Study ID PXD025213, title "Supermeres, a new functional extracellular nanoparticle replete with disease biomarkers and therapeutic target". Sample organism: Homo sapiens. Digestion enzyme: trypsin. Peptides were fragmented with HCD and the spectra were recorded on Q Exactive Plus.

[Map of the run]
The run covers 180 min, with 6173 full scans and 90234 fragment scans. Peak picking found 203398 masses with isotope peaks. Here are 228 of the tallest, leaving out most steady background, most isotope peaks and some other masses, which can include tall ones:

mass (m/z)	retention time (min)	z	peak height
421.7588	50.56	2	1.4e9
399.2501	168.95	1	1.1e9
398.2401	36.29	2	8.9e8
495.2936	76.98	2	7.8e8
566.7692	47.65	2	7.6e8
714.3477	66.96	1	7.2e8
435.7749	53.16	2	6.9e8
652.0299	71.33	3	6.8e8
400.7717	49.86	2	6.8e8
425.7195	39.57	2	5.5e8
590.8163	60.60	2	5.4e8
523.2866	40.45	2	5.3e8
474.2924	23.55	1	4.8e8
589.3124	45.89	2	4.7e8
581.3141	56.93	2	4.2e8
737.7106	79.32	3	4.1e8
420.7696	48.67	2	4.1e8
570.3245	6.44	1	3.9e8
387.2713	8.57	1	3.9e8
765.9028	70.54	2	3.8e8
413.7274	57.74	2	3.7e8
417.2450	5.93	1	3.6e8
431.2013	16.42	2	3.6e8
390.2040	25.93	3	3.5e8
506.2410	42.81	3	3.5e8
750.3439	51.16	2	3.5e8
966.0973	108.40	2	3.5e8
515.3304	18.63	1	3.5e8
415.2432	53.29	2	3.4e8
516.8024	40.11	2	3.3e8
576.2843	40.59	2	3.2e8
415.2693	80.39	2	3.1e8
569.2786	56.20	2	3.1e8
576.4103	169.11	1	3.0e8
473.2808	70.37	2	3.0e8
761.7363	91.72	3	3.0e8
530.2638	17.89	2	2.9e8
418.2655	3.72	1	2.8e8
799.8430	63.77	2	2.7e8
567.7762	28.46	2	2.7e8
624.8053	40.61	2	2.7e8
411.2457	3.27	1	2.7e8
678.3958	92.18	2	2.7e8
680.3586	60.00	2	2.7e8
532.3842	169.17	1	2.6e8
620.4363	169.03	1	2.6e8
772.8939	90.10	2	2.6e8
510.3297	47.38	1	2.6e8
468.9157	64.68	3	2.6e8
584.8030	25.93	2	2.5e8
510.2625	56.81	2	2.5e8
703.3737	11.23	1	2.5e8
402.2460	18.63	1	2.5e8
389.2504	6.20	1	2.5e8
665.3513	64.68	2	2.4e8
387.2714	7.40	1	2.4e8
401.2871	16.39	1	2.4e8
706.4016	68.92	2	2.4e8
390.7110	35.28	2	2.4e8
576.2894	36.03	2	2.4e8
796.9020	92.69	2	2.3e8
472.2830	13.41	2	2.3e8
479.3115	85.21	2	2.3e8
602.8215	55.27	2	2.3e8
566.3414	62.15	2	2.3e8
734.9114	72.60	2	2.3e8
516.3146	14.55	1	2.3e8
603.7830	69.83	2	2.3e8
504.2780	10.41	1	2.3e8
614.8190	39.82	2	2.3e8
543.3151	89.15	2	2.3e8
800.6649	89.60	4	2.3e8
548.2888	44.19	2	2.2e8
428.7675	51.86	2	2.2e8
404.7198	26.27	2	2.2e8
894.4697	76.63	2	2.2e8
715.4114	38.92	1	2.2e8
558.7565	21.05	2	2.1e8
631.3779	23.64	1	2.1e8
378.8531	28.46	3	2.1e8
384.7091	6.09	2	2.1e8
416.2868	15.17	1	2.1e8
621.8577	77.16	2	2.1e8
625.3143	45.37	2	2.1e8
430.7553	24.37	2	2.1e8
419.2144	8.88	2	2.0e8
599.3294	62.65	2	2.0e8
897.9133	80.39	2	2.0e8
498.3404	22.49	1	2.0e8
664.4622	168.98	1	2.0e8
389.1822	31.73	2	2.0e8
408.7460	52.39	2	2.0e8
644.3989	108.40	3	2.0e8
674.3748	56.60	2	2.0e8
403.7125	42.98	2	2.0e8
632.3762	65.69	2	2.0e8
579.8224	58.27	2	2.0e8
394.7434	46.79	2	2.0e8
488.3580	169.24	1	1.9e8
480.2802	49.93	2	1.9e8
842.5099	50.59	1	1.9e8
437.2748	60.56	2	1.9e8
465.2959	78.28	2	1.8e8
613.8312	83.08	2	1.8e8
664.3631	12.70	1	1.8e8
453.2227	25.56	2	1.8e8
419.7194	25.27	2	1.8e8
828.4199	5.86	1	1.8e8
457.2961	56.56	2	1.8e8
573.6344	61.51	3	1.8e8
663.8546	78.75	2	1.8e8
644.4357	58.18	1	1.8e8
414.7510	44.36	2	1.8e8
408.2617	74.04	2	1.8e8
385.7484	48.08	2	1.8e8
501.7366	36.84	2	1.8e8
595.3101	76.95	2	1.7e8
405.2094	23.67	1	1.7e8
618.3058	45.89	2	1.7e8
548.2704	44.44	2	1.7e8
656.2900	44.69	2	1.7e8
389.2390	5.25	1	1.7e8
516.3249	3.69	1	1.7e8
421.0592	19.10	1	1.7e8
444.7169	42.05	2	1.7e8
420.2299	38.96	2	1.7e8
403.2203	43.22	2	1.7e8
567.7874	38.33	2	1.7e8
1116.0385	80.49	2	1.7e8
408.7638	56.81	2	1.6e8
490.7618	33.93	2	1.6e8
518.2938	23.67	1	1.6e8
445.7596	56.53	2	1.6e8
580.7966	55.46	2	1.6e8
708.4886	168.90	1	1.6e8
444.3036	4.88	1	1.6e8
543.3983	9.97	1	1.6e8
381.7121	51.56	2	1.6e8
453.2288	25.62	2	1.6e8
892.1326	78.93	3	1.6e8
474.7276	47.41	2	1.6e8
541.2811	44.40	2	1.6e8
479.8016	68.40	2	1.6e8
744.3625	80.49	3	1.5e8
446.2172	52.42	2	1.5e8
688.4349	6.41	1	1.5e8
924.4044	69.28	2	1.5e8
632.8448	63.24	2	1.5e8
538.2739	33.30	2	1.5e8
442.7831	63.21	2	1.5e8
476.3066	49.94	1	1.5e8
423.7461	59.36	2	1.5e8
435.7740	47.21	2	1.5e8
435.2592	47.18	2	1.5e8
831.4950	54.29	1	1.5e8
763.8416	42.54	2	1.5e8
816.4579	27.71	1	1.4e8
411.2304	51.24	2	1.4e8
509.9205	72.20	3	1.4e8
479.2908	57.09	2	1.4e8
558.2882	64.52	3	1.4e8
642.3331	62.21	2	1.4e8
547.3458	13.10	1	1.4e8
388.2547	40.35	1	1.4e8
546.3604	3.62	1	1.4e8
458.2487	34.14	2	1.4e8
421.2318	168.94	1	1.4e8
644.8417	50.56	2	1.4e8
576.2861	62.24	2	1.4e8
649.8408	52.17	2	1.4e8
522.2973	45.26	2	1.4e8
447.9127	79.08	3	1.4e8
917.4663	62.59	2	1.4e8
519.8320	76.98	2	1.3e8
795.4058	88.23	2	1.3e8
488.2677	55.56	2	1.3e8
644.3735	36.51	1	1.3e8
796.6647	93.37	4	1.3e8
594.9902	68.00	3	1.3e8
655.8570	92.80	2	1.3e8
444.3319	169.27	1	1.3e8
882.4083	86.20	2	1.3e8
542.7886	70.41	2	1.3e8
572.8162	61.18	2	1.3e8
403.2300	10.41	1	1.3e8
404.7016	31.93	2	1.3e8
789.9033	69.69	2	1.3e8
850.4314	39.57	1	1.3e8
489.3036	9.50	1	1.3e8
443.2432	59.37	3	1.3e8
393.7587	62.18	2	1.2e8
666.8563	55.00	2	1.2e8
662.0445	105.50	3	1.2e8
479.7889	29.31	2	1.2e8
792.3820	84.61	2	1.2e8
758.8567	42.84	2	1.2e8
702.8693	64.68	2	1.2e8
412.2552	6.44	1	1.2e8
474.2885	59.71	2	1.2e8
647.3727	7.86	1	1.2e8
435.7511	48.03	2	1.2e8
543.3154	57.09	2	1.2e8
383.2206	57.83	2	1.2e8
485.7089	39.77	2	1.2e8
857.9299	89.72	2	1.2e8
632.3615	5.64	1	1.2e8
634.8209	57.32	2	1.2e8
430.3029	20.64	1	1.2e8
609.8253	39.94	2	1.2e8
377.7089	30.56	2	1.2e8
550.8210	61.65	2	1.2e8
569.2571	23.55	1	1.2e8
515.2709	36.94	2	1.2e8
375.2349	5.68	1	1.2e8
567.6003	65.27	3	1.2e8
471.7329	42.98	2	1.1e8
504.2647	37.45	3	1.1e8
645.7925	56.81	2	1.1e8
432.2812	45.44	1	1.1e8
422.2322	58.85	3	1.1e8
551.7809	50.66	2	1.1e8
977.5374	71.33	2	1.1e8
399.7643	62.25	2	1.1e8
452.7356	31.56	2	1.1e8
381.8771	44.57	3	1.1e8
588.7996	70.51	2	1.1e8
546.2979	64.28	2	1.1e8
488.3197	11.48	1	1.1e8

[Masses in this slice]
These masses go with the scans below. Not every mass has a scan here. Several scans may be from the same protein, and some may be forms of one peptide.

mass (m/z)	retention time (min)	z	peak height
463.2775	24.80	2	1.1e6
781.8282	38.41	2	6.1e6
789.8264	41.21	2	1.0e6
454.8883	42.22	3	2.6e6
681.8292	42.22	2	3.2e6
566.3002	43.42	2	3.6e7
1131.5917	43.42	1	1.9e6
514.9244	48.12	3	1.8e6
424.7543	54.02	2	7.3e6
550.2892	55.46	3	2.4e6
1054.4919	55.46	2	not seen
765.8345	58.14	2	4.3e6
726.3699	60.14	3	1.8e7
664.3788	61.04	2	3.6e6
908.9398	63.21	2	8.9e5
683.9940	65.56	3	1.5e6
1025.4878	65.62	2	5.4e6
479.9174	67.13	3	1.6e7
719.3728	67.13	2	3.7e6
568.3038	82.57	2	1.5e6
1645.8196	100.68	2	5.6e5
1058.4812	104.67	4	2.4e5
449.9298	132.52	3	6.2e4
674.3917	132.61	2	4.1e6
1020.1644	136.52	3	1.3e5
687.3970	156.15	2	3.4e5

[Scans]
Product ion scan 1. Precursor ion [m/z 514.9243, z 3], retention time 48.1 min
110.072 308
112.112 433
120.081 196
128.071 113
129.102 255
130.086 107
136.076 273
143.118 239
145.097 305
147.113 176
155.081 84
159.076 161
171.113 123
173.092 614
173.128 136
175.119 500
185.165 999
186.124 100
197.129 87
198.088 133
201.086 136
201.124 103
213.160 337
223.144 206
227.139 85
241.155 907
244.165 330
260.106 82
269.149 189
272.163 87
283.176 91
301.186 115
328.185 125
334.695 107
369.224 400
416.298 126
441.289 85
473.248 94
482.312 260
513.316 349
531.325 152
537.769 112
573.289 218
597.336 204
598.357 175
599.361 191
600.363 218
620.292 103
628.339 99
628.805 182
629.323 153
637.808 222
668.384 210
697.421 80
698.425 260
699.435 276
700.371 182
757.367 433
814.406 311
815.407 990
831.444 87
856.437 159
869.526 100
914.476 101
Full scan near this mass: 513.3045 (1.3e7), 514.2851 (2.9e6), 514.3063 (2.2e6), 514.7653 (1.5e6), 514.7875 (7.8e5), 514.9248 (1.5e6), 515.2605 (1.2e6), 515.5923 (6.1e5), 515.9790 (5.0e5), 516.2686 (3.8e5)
Labelled peaks: y1 = 175.119; y3 = 416.298; y4 = 531.325; y5 = 668.384; y5^2 = 334.695; y6 = 831.444; y7^2 = 473.248; y8^2 = 537.769; y9^2 = 573.289; y10^2 = 637.808; b2 = 269.149; y4-18 = 513.316; y10-18^2 = 628.805; a1 = 128.071; a2 = 241.155; imm H = 110.072; imm Y = 136.076
Candidates:
- [Delta:H(2)C(2)]-ELEAENYHDIKR (confidence 85%)
From: Spectrin beta chain, non-erythrocytic 1 (SPTBN1, Q01082)

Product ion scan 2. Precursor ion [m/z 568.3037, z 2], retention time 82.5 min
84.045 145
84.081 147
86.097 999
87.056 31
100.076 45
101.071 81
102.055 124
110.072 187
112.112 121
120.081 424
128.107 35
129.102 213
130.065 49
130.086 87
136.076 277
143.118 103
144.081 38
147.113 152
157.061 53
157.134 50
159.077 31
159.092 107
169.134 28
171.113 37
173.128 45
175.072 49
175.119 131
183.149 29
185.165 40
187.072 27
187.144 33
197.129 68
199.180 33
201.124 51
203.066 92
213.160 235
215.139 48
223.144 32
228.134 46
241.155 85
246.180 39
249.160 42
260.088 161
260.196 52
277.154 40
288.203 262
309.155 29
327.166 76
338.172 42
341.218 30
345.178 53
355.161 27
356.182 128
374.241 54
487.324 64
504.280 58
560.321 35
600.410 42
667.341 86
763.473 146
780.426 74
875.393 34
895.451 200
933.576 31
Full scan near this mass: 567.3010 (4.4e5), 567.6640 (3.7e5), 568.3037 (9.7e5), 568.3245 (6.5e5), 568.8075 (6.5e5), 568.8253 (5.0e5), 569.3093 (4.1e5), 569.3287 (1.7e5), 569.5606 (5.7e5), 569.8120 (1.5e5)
Labelled peaks: y1 = 175.119; y2 = 288.203; y4 = 504.280; y5 = 667.341; y6 = 780.426; y7 = 895.451; b2 = 241.155; b3 = 356.182; b2-18 = 223.144; b3-18 = 338.172; a1 = 112.112; a2 = 213.160; LY-28 internal = 249.160; LY internal = 277.154; imm L/I = 86.097; imm Y = 136.076
Candidates:
- [Delta:H(2)C(2)]-ITDLYTDLR (confidence 85%)
From: Spectrin beta chain, non-erythrocytic 1 (SPTBN1, Q01082)

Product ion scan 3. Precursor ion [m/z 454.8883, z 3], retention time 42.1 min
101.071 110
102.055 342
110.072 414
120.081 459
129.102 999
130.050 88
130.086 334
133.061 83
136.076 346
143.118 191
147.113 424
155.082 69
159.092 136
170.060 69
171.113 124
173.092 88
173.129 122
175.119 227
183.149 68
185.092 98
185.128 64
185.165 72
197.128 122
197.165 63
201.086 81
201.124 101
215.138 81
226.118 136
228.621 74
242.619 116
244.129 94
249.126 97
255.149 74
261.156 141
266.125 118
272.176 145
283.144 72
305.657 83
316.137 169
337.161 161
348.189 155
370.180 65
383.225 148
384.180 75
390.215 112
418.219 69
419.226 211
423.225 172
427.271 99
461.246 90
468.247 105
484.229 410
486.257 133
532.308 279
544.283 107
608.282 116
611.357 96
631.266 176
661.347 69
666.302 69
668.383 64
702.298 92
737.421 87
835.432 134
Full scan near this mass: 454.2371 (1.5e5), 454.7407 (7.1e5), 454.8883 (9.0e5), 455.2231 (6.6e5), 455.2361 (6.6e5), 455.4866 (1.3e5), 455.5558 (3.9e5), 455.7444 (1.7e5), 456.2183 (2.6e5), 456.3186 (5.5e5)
Labelled peaks: y1 = 147.113; y2 = 261.156; y3 = 348.189; y4 = 419.226; y5 = 532.308; y6 = 661.347; b2 = 266.125; b3 = 337.161; b4 = 484.229; b4^2 = 242.619; b5 = 631.266; b5^2 = 316.137; b6 = 702.298; y1-18 = 129.102; y1-17 = 130.086; y2-17 = 244.129; imm Q = 101.071; imm E = 102.055; imm H = 110.072; imm F = 120.081
Candidates:
- HQAFM[Oxidation]AELASNK (confidence 99%)
From: Spectrin beta chain, non-erythrocytic 1 (SPTBN1, Q01082)

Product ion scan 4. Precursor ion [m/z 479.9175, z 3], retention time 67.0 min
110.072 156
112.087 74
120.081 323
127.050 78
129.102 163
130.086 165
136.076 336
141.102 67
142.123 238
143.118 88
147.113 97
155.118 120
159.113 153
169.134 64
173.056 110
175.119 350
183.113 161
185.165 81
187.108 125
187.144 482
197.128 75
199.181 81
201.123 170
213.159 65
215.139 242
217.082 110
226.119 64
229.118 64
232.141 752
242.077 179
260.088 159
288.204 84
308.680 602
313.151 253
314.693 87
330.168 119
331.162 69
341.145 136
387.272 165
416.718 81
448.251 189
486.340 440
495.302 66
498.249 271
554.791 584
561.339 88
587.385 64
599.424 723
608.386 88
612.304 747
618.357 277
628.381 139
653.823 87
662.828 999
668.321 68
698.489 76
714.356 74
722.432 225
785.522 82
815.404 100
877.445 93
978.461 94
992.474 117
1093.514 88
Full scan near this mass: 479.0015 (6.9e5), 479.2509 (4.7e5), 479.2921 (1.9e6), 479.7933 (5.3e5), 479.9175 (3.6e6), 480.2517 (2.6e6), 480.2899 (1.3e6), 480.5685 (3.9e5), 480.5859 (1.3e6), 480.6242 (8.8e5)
Labelled peaks: y1 = 175.119; y2 = 232.141; y5^2 = 308.680; y7^2 = 416.718; y8^2 = 498.249; y9^2 = 554.791; y10^2 = 612.304; y11^2 = 662.828; b2 = 215.139; b3 = 330.168; y6-17 = 714.356; y7-17 = 815.404; y8-17 = 978.461; y11-18^2 = 653.823; b2-18 = 197.128; a2 = 187.144; DL-28 internal = 201.123; TD internal = 217.082; DL internal = 229.118; imm R-17 = 112.087; imm Y = 136.076
Candidates:
- ITDLYTDLRDGR (confidence 99%)
From: Spectrin beta chain, non-erythrocytic 1 (SPTBN1, Q01082)
Further peaks fit a co-eluting peptide: GDSVIVVLR, 2+, precursor 479.29. Ions: b2 = 173.056; b3 = 260.088; y2 = 288.204; y3 = 387.272; y4 = 486.340; y5 = 599.424; y6 = 698.489; y7 = 785.522

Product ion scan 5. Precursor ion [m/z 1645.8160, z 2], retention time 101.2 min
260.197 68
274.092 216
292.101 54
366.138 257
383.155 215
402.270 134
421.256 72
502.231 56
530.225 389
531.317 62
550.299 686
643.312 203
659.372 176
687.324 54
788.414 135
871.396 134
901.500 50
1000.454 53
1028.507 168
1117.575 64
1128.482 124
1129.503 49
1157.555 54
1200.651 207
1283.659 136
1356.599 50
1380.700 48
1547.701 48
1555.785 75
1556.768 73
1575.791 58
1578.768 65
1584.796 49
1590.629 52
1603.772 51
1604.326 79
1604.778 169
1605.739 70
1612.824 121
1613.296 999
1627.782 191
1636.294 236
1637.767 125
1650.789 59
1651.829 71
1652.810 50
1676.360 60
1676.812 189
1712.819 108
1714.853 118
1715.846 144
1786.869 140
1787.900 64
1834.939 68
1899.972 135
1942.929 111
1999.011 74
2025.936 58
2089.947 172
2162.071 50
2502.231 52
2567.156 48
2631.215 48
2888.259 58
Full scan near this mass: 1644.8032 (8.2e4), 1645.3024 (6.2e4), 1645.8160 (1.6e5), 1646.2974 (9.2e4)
Labelled peaks: y2 = 260.197; y4 = 402.270; y5 = 531.317; y7 = 659.372; y8 = 788.414; y9 = 901.500; y12 = 1200.651; b18 = 2089.947; b22 = 2502.231; b23 = 2631.215; b4-17 = 383.155; b5-17 = 530.225; b6-17 = 643.312; b8-17 = 871.396; b10-17 = 1128.482; p-18^2 = 1636.294; VLAH internal = 421.256
Candidates:
- QAEAFLNNQEYVLAHTEMPTTLEGAEAAIK at M+1 (confidence 55%)
From: Spectrin beta chain, non-erythrocytic 1 (SPTBN1, Q01082), if the peptide is right

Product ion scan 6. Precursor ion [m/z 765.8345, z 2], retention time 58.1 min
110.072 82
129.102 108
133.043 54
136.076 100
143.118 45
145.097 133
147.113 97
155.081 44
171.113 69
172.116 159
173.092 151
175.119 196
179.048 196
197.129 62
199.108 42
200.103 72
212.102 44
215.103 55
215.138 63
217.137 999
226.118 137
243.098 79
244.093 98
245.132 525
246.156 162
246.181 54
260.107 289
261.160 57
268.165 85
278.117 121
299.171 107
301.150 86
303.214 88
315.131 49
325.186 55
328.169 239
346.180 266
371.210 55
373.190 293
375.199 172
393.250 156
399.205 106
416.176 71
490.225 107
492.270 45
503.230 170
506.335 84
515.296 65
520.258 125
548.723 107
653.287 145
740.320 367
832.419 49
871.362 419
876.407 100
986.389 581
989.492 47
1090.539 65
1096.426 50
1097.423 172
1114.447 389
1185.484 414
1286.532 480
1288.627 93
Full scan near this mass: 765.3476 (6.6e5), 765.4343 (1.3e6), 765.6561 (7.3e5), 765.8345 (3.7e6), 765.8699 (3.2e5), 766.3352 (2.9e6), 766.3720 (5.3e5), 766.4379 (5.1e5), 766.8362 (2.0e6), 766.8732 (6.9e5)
Labelled peaks: y1 = 175.119; y2 = 246.156; y3 = 375.199; y4 = 490.225; y5 = 653.287; y6 = 740.320; y7 = 871.362; y8 = 986.389; y9 = 1114.447; y10 = 1185.484; y11 = 1286.532; b2 = 245.132; b3 = 346.180; y9-17 = 1097.423; y9-18^2 = 548.723; b3-18 = 328.169; b4-18 = 399.205; a2 = 217.137; TA-28 internal = 145.097; TA-18 internal = 155.081; TA internal = 173.092; LT-18 internal = 197.129; AQ internal = 200.103; LT internal = 215.138; QD internal = 244.093; TAQ internal = 301.150; AQD internal = 315.131; TAQD internal = 416.176; imm Y = 136.076
Candidates:
- MLTAQDMSYDEAR (confidence 99%)
From: Spectrin beta chain, non-erythrocytic 1 (SPTBN1, Q01082)

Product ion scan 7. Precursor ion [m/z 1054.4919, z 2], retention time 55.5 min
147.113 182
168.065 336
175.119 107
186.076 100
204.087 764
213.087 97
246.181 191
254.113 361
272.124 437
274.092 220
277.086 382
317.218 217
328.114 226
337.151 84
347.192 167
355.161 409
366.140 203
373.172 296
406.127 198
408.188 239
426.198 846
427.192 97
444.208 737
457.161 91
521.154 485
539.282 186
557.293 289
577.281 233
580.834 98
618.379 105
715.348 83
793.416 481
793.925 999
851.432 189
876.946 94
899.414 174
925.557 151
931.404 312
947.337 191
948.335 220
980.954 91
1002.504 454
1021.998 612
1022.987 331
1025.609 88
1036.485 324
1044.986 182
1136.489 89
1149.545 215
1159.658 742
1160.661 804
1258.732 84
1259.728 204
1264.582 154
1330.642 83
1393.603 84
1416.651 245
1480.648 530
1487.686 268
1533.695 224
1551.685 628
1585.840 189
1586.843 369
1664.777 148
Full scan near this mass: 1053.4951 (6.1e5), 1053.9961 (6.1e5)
Labelled peaks: y1 = 147.113; y3 = 347.192; y5 = 577.281; y9 = 1002.504; y10 = 1149.545; y11 = 1264.582; y12 = 1393.603; y13 = 1480.648; y14 = 1551.685; y15 = 1664.777; b2 = 272.124; b3 = 373.172; b4 = 444.208; b5 = 557.293; y13-64 = 1416.651; y14-64 = 1487.686; b2-18 = 254.113; b3-18 = 355.161; b4-18 = 426.198; b5-18 = 539.282
Candidates:
- [Acetyl]-TQTAIASEDM[Oxidation]PNTLTEAEK (confidence 85%)
From: Spectrin beta chain, non-erythrocytic 1 (SPTBN1, Q01082)

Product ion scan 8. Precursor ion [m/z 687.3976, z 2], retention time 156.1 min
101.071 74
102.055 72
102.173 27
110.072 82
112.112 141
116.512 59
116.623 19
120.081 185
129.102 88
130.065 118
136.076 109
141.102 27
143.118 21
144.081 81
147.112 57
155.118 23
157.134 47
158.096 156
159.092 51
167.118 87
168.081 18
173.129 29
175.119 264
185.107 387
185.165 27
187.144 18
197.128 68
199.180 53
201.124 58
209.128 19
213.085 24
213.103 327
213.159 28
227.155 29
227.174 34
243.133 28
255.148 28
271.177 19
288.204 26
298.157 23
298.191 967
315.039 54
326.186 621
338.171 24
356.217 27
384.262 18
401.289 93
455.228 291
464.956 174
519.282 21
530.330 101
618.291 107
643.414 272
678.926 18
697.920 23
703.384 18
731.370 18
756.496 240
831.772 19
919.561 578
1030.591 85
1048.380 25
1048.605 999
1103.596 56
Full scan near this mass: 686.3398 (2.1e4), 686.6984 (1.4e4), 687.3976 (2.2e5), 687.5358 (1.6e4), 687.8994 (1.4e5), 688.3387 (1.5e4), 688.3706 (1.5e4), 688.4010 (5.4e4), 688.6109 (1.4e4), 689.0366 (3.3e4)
Labelled peaks: y1 = 175.119; y2 = 288.204; y3 = 401.289; y4 = 530.330; y5 = 643.414; y6 = 756.496; y7 = 919.561; y8 = 1048.605; b2 = 326.186; b3 = 455.228; b4 = 618.291; b5 = 731.370; y2-17 = 271.177; y3-17 = 384.262; y8-18 = 1030.591; a1 = 112.112; a2 = 298.191; a5 = 703.384; LL-28 internal = 199.180; LL internal = 227.174; LE internal = 243.133; LLE internal = 356.217; EYLL internal = 519.282; imm E = 102.055; imm Y = 136.076; imm W = 159.092
Candidates:
- [Delta:H(2)C(2)]-LWEYLLELLR (confidence 85%)
From: Spectrin beta chain, non-erythrocytic 1 (SPTBN1, Q01082)

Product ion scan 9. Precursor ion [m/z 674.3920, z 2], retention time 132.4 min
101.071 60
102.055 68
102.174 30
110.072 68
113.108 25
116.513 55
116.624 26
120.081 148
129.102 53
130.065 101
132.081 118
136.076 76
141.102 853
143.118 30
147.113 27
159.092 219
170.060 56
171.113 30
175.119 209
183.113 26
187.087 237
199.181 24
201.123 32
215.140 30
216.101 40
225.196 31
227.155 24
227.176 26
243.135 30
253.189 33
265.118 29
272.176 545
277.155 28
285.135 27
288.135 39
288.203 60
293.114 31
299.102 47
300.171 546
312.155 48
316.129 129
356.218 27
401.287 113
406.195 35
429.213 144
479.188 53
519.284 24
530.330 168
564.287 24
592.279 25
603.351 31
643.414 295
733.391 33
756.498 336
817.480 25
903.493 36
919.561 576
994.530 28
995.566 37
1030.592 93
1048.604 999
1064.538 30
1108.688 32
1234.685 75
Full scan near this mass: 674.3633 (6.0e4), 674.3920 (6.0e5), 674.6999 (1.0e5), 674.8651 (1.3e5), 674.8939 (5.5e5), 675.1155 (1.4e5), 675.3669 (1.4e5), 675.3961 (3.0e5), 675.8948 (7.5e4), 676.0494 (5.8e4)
Compared with scan 8, the neutral mass is about 26.01 Da lighter. Recurring here: scan 8's y1, y2, y3, y4, y5, y6, y7 and y8. Shifted by that mass: that scan's b2 to 300.171, b3 to 429.213, b4 to 592.279.
Labelled peaks: y1 = 175.119; y2 = 288.203; y3 = 401.287; y4 = 530.330; y5 = 643.414; y6 = 756.498; y7 = 919.561; y8 = 1048.604; y9 = 1234.685; b2 = 300.171; b3 = 429.213; b4 = 592.279; y8-18 = 1030.592; a2 = 272.176; LL-28 internal = 199.181; LE-28 internal = 215.140; LL internal = 227.176; LE internal = 243.135; EY-28 internal = 265.118; YL internal = 277.155; WE-28 internal = 288.135; EY internal = 293.114; WE internal = 316.129; LLE internal = 356.218; EYL internal = 406.195; EYLL internal = 519.284; imm E = 102.055; imm Y = 136.076; imm W = 159.092
Candidates:
- LWEYLLELLR (confidence 99%)
From: Spectrin beta chain, non-erythrocytic 1 (SPTBN1, Q01082)

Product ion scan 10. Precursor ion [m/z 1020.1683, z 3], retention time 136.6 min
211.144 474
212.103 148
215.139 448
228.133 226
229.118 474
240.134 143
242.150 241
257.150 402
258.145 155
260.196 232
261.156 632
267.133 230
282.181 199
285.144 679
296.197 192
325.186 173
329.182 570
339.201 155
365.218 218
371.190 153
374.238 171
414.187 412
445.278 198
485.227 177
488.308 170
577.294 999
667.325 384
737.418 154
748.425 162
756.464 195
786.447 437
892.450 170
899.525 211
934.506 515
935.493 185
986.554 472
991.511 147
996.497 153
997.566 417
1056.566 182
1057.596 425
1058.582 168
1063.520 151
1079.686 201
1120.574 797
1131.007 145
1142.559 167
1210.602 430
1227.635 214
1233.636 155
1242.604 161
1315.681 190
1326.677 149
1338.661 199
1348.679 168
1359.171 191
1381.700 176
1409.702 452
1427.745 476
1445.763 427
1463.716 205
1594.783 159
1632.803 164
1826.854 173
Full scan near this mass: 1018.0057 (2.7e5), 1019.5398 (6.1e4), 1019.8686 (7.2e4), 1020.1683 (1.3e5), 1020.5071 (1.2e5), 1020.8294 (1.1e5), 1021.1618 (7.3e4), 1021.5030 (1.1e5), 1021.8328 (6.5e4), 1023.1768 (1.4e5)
Labelled peaks: y2 = 260.196; y4 = 488.308; y6 = 748.425; y7 = 934.506; y9 = 1120.574; y10 = 1233.636; y11 = 1348.679; y12 = 1463.716; b2 = 285.144; b3 = 414.187; b4 = 485.227; b8 = 935.493; b10 = 1210.602; b11 = 1338.661; b12 = 1409.702; y9-64 = 1056.566; b2-18 = 267.133; b6-18 = 667.325; a2 = 257.150
Candidates:
- [Acetyl]-LEEASLLHQFQADADDIDAWM[Oxidation]LDILK (confidence 85%)
From: Spectrin beta chain, non-erythrocytic 1 (SPTBN1, Q01082)

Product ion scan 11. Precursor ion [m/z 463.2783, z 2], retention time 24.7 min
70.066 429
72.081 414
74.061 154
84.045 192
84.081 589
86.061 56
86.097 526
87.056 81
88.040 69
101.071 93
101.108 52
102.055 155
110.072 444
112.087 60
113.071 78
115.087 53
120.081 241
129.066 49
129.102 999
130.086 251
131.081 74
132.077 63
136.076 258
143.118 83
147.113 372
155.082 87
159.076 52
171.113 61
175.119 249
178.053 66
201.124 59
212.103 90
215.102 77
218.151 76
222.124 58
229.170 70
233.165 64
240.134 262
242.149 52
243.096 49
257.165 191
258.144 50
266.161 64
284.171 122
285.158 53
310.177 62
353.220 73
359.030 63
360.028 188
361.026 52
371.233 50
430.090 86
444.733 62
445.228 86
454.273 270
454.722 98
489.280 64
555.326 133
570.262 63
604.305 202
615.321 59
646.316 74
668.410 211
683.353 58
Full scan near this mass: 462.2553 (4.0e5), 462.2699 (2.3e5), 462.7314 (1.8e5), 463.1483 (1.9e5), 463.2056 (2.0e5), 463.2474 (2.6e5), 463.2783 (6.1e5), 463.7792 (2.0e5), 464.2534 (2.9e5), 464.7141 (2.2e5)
Labelled peaks: y1 = 147.113; y2 = 284.171; y4 = 454.273; y5 = 555.326; y6 = 668.410; b2 = 258.144; b3 = 371.233; y1-18 = 129.102; y1-17 = 130.086; y2-18 = 266.161; b2-18 = 240.134; b3-18 = 353.220; a1 = 102.055; imm T = 74.061; imm E-18 = 84.045; imm K-17 = 84.081; imm L/I = 86.097; imm K = 101.108; imm H = 110.072
Candidates:
- EKLTGLHK (confidence 99%)
From: Spectrin beta chain, non-erythrocytic 1 (SPTBN1, Q01082)

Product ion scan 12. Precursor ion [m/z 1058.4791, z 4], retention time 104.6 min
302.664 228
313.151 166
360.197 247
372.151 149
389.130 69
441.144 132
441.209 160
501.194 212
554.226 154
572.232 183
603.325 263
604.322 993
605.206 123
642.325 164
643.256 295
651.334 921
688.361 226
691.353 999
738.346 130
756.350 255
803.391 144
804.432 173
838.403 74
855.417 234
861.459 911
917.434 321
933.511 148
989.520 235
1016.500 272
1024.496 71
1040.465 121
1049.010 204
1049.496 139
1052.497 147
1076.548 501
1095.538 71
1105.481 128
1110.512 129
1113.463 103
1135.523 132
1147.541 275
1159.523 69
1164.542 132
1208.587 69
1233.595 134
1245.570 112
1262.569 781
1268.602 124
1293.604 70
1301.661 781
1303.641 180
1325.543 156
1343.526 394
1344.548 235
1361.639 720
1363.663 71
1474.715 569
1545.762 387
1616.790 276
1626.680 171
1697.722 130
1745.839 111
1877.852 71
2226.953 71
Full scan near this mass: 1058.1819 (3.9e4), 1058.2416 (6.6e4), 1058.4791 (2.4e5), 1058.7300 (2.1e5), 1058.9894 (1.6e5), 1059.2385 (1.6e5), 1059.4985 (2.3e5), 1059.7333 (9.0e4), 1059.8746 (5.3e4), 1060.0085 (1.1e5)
Labelled peaks: y5 = 604.322; y5^2 = 302.664; y6 = 691.353; y10 = 1245.570; b10-18 = 1208.587
Candidates:
- LEEAHRAQQYYFDAAEAEAWMSEQELYM[Oxidation]MSEEKAK at M+2 (confidence 25%)
- LEEAHRAQQYYFDAAEAEAWMSEQELYMM[Oxidation]SEEKAK at M+2 (confidence 5%)
From: Spectrin beta chain, non-erythrocytic 1 (SPTBN1, Q01082), if the peptide is right

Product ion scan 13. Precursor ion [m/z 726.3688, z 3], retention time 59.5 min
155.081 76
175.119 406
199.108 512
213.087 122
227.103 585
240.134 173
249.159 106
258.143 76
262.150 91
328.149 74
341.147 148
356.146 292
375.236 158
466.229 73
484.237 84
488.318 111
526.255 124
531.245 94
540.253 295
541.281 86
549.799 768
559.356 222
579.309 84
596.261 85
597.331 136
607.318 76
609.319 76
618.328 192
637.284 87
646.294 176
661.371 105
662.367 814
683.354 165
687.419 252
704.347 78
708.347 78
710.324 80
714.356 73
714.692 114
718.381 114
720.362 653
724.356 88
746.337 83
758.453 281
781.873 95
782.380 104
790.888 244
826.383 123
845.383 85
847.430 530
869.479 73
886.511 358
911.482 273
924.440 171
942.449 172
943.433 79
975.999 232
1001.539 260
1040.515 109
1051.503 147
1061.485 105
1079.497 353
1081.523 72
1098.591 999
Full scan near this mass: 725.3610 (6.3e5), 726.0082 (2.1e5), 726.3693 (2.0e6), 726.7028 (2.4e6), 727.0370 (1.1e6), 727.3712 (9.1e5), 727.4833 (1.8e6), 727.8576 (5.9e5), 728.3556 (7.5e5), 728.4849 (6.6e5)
Labelled peaks: y1 = 175.119; y2 = 262.150; y3 = 375.236; y4 = 488.318; y5 = 559.356; y6 = 687.419; y7 = 758.453; y8 = 886.511; y9 = 1001.539; y10 = 1098.591; y10^2 = 549.799; y11^2 = 618.328; y14^2 = 790.888; y15^2 = 847.430; y16^2 = 911.482; y17^2 = 975.999; b2 = 227.103; b3 = 356.146; b4 = 484.237; b8 = 942.449; b9 = 1079.497; b9^2 = 540.253; b11^2 = 646.294; b12^2 = 710.324; b15^2 = 845.383; y8-17 = 869.479; y10-17^2 = 541.281; y11-18^2 = 609.319; y14-17^2 = 782.380; b4-18 = 466.229; b5-18 = 579.309; b8-18 = 924.440; b9-18 = 1061.485; b9-18^2 = 531.245; b11-18^2 = 637.284; a2 = 199.108; a3 = 328.149; a9 = 1051.503; p-18^3 = 720.362; PD internal = 213.087; EK-18 internal = 240.134; EK internal = 258.143; PDQ internal = 341.147
Candidates:
- [Delta:H(2)C(2)]-EAEKLESEHPDQAQAILSR (confidence 85%)
From: Spectrin beta chain, non-erythrocytic 1 (SPTBN1, Q01082)

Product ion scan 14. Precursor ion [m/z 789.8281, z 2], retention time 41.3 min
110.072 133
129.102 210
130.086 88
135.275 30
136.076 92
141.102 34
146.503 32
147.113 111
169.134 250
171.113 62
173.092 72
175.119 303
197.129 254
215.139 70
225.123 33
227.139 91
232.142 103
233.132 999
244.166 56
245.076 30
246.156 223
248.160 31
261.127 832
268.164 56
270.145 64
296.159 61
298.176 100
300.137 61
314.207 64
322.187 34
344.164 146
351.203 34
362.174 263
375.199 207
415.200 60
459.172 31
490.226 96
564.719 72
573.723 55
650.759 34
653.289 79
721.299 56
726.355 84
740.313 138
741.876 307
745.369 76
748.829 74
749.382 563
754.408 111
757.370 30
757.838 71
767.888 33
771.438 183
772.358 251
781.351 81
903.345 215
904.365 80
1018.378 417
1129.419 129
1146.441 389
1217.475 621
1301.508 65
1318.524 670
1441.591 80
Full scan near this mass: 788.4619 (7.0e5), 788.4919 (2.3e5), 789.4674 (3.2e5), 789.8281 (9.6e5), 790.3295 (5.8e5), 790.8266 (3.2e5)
Relative to scan 6, the neutral mass is about 47.99 Da heavier. Recurring here: that scan's y1, y2, y3, y4 and y5.
Labelled peaks: y1 = 175.119; y2 = 246.156; y3 = 375.199; y4 = 490.226; y5 = 653.289; y7 = 903.345; y8 = 1018.378; y9 = 1146.441; y9^2 = 573.723; y10 = 1217.475; y11 = 1318.524; b2 = 261.127; b3 = 362.174; y9-17 = 1129.419; y9-18^2 = 564.719; y11-18^2 = 650.759; b2-64 = 197.129; b3-64 = 298.176; b3-18 = 344.164; b4-18 = 415.200; a2 = 233.132; TA internal = 173.092; LT internal = 215.139; DE internal = 245.076; imm Y = 136.076
Candidates:
- M[Oxidation]LTAQDM[Dioxidation]SYDEAR (confidence 90%)
From: Spectrin beta chain, non-erythrocytic 1 (SPTBN1, Q01082)

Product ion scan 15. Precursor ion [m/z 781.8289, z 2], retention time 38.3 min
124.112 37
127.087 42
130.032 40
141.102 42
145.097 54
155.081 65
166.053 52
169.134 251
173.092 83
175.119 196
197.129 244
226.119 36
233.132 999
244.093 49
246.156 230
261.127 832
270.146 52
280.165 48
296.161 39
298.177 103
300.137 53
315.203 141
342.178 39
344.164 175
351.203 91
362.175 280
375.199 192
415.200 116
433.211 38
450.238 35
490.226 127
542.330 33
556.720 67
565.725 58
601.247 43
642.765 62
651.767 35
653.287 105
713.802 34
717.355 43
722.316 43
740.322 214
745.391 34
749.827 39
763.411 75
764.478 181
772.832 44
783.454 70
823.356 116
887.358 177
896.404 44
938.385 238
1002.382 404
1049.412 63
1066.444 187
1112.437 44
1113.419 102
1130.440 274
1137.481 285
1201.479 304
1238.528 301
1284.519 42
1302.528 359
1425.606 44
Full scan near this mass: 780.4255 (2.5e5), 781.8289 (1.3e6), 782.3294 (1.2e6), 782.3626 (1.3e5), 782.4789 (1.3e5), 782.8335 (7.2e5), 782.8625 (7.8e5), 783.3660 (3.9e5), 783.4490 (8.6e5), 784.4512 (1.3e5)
Relative to scan 14, this peptide measures about 16.00 Da lighter. The peaks in common include that scan's b2, b3, y1, y2, y3, y4 and y5. Moved by the same mass, divided by the ion's charge: that scan's y7 to 887.358, y8 to 1002.382, y9 to 1130.440, y9^2 to 565.725, y10 to 1201.479.
Labelled peaks: y1 = 175.119; y2 = 246.156; y3 = 375.199; y4 = 490.226; y5 = 653.287; y6 = 740.322; y7 = 887.358; y8 = 1002.382; y9 = 1130.440; y9^2 = 565.725; y10 = 1201.479; y10^2 = 601.247; y11 = 1302.528; y11^2 = 651.767; b2 = 261.127; b3 = 362.175; b4 = 433.211; y6-18 = 722.316; y7-64 = 823.356; y8-64 = 938.385; y9-64 = 1066.444; y9-18 = 1112.437; y9-17 = 1113.419; y9-18^2 = 556.720; y10-64 = 1137.481; y11-64 = 1238.528; y11-18 = 1284.519; y11-18^2 = 642.765; b2-64 = 197.129; b3-64 = 298.177; b3-18 = 344.164; b4-18 = 415.200; a2 = 233.132; p-64^2 = 749.827; TA-28 internal = 145.097; TA-18 internal = 155.081; TA internal = 173.092; QD internal = 244.093
Candidates:
- M[Oxidation]LTAQDM[Oxidation]SYDEAR (confidence 99%)
From: Spectrin beta chain, non-erythrocytic 1 (SPTBN1, Q01082)

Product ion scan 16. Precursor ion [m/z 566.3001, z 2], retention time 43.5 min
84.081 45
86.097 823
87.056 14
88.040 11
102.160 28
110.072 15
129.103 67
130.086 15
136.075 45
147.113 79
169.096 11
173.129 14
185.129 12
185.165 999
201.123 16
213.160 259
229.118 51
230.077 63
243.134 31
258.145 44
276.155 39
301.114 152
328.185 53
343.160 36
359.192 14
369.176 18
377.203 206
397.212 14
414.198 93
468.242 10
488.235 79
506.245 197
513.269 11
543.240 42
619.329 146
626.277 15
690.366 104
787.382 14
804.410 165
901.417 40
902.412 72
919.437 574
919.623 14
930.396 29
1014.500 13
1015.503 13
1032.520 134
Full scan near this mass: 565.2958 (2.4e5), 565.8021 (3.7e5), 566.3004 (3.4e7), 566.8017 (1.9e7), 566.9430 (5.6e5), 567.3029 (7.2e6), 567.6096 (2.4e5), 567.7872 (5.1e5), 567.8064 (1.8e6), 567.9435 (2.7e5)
Labelled peaks: y1 = 147.113; y2 = 276.155; y3 = 377.203; y4 = 506.245; y5 = 619.329; y6 = 690.366; y7 = 804.410; y8 = 919.437; y9 = 1032.520; b2 = 213.160; b3 = 328.185; b5 = 513.269; y1-18 = 129.103; y1-17 = 130.086; y2-18 = 258.145; y3-18 = 359.192; y4-18 = 488.235; y7-17 = 787.382; y8-17 = 902.412; y9-17 = 1015.503; a2 = 185.165; AI internal = 185.129; LD-28 internal = 201.123; LD internal = 229.118; DN internal = 230.077; IE internal = 243.134; DNA internal = 301.114; LDN internal = 343.160; LDNA internal = 414.198; imm K-17 = 84.081; imm L/I = 86.097; imm N = 87.056; imm D = 88.040
Candidates:
- VLDNAIETEK (confidence 99%)
From: Spectrin beta chain, non-erythrocytic 1 (SPTBN1, Q01082)

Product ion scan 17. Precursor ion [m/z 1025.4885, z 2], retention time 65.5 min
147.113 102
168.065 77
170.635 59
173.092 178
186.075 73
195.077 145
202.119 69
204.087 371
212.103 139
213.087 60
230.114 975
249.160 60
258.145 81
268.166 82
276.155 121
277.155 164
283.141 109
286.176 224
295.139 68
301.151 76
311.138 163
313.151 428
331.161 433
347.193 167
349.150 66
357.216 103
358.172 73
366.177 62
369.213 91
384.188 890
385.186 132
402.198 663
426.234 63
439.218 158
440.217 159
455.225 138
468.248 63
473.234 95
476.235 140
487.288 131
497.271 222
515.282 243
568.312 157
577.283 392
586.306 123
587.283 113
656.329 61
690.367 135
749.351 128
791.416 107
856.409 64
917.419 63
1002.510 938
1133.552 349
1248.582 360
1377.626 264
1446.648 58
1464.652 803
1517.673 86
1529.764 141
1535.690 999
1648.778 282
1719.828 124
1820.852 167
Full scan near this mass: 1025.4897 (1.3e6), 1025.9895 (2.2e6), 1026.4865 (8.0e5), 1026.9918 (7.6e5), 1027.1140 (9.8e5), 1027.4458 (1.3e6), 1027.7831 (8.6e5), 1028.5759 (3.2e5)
Compared with scan 7, the neutral mass is about 58.01 Da lighter. The peaks in common include scan 7's y1, y3, y5 and y9.
Labelled peaks: y1 = 147.113; y2 = 276.155; y3 = 347.193; y4 = 476.235; y5 = 577.283; y6 = 690.367; y7 = 791.416; y9 = 1002.510; y10 = 1133.552; y11 = 1248.582; y12 = 1377.626; y13 = 1464.652; y14 = 1535.690; y15 = 1648.778; y17 = 1820.852; b2 = 230.114; b3 = 331.161; b4 = 402.198; b5 = 515.282; b9 = 917.419; y2-18 = 258.145; y13-18 = 1446.648; y14-18 = 1517.673; b2-18 = 212.103; b2-17 = 213.087; b3-18 = 313.151; b4-18 = 384.188; b5-18 = 497.271; b6-18 = 568.312; b7-17 = 656.329; a2 = 202.119; a5 = 487.288; TA internal = 173.092; TAI-18 internal = 268.166; QTA-18 internal = 283.141; TAI internal = 286.176; QTA internal = 301.151; TAIA internal = 357.216; PNTL internal = 426.234
Candidates:
- TQTAIASEDMPNTLTEAEK (confidence 99%)
From: Spectrin beta chain, non-erythrocytic 1 (SPTBN1, Q01082)

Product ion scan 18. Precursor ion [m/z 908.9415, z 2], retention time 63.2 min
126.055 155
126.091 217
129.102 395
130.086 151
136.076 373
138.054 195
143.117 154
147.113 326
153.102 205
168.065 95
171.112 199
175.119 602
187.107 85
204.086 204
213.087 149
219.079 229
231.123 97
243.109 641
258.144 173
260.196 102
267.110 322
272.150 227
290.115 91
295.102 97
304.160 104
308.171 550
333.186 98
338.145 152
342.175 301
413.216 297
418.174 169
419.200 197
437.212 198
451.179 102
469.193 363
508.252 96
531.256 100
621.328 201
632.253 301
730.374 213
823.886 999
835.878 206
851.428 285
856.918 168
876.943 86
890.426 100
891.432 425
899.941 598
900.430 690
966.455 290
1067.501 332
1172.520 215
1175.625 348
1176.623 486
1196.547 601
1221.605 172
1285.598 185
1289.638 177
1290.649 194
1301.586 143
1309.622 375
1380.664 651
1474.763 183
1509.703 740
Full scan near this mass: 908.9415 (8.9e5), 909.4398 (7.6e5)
Labelled peaks: y1 = 175.119; y2 = 304.160; y9 = 1067.501; y10 = 1196.547; y11 = 1309.622; y12 = 1380.664; y13 = 1509.703; y14^2 = 823.886; b1 = 171.112; b2 = 308.171; b3 = 437.212; b4 = 508.252; b5 = 621.328; b7 = 851.428; b8 = 966.455; b11 = 1221.605; b3-18 = 419.200; a1 = 143.117; p-18^2 = 899.941; p-17^2 = 900.430; HE internal = 267.110; HEA internal = 338.145; imm Y = 136.076
Candidates:
- [Acetyl]-KHEAIETDIAAYEER (confidence 80%)
- K[Acetyl]HEAIETDIAAYEER (confidence 5%)
From: Spectrin beta chain, non-erythrocytic 1 (SPTBN1, Q01082)

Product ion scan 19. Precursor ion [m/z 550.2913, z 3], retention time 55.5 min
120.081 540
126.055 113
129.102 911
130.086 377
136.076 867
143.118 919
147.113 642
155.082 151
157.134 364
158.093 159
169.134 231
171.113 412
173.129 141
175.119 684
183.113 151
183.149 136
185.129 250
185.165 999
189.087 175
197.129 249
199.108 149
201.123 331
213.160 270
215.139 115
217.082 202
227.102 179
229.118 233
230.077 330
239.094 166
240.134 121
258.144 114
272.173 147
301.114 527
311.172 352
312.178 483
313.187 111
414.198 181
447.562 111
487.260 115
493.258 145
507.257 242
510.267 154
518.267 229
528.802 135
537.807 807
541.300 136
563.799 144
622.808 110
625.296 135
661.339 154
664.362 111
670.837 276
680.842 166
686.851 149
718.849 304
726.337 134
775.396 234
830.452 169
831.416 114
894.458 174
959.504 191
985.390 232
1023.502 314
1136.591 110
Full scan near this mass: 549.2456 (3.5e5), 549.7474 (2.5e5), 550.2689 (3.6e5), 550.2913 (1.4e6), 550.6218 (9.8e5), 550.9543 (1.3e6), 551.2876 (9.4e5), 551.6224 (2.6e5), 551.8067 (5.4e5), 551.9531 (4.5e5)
Compared with scan 16, this peptide measures about 517.27 Da heavier. Shared peaks include that scan's b2 and y1. Shifted by that mass: scan 16's y3 to 894.458 (y7 here), y4 to 1023.502 (y8 here), y5 to 1136.591 (y9 here).
Labelled peaks: y1 = 147.113; y7 = 894.458; y8 = 1023.502; y9 = 1136.591; y11^2 = 661.339; y12^2 = 718.849; y13^2 = 775.396; b2 = 213.160; y1-18 = 129.102; y1-17 = 130.086; y2-18 = 258.144; y4-18 = 518.267; y8-64 = 959.504; y12-64^2 = 686.851; a2 = 185.165; DNA internal = 301.114; LDNA internal = 414.198
Candidates:
- VLDNAIETEKM[Oxidation]IEK (confidence 99%)
From: Spectrin beta chain, non-erythrocytic 1 (SPTBN1, Q01082)

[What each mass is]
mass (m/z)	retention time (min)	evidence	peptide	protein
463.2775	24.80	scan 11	EKLTGLHK	SPTBN1
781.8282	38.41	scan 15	M[Oxidation]LTAQDM[Oxidation]SYDEAR	SPTBN1
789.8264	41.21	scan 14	M[Oxidation]LTAQDM[Dioxidation]SYDEAR	SPTBN1
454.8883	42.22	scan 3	HQAFM[Oxidation]AELASNK	SPTBN1
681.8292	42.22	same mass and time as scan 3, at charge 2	HQAFM[Oxidation]AELASNK	SPTBN1
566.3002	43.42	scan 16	VLDNAIETEK	SPTBN1
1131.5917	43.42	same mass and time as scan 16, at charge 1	VLDNAIETEK	SPTBN1
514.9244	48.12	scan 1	[Delta:H(2)C(2)]-ELEAENYHDIKR	SPTBN1
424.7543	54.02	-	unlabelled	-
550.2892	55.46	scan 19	VLDNAIETEKM[Oxidation]IEK	SPTBN1
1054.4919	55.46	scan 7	[Acetyl]-TQTAIASEDM[Oxidation]PNTLTEAEK	SPTBN1
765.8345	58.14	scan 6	MLTAQDMSYDEAR	SPTBN1
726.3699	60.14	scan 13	[Delta:H(2)C(2)]-EAEKLESEHPDQAQAILSR	SPTBN1
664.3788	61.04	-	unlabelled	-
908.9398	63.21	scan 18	[Acetyl]-KHEAIETDIAAYEER (site uncertain)	SPTBN1
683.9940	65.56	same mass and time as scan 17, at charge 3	TQTAIASEDMPNTLTEAEK	SPTBN1
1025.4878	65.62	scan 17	TQTAIASEDMPNTLTEAEK	SPTBN1
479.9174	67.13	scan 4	ITDLYTDLRDGR	SPTBN1
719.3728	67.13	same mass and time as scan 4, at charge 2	ITDLYTDLRDGR	SPTBN1
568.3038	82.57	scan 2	[Delta:H(2)C(2)]-ITDLYTDLR	SPTBN1
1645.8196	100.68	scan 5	QAEAFLNNQEYVLAHTEMPTTLEGAEAAIK at M+1 (uncertain)	SPTBN1, if the peptide is right
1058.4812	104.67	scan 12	LEEAHRAQQYYFDAAEAEAWMSEQELYM[Oxidation]MSEEKAK at M+2 (only a guess)	SPTBN1, if the peptide is right
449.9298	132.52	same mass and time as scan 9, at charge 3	LWEYLLELLR	SPTBN1
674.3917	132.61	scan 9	LWEYLLELLR	SPTBN1
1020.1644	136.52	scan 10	[Acetyl]-LEEASLLHQFQADADDIDAWM[Oxidation]LDILK	SPTBN1
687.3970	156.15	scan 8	[Delta:H(2)C(2)]-LWEYLLELLR	SPTBN1

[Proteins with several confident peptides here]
- Scans 1, 2, 3, 4, 6, 7, 8, 9, 10, 11, 13, 14, 15, 16, 17, 18 and 19: 13 peptides of Spectrin beta chain, non-erythrocytic 1 (SPTBN1, Q01082). These scans cover residues 75-86, 293-306, 463-477, 487-498, 509-518, 740-765, 1018-1036, 1081-1099, 1295-1307, 1316-1327 and 1353-1360 of its 2364 residues. Scans 5 and 12 may belong here too.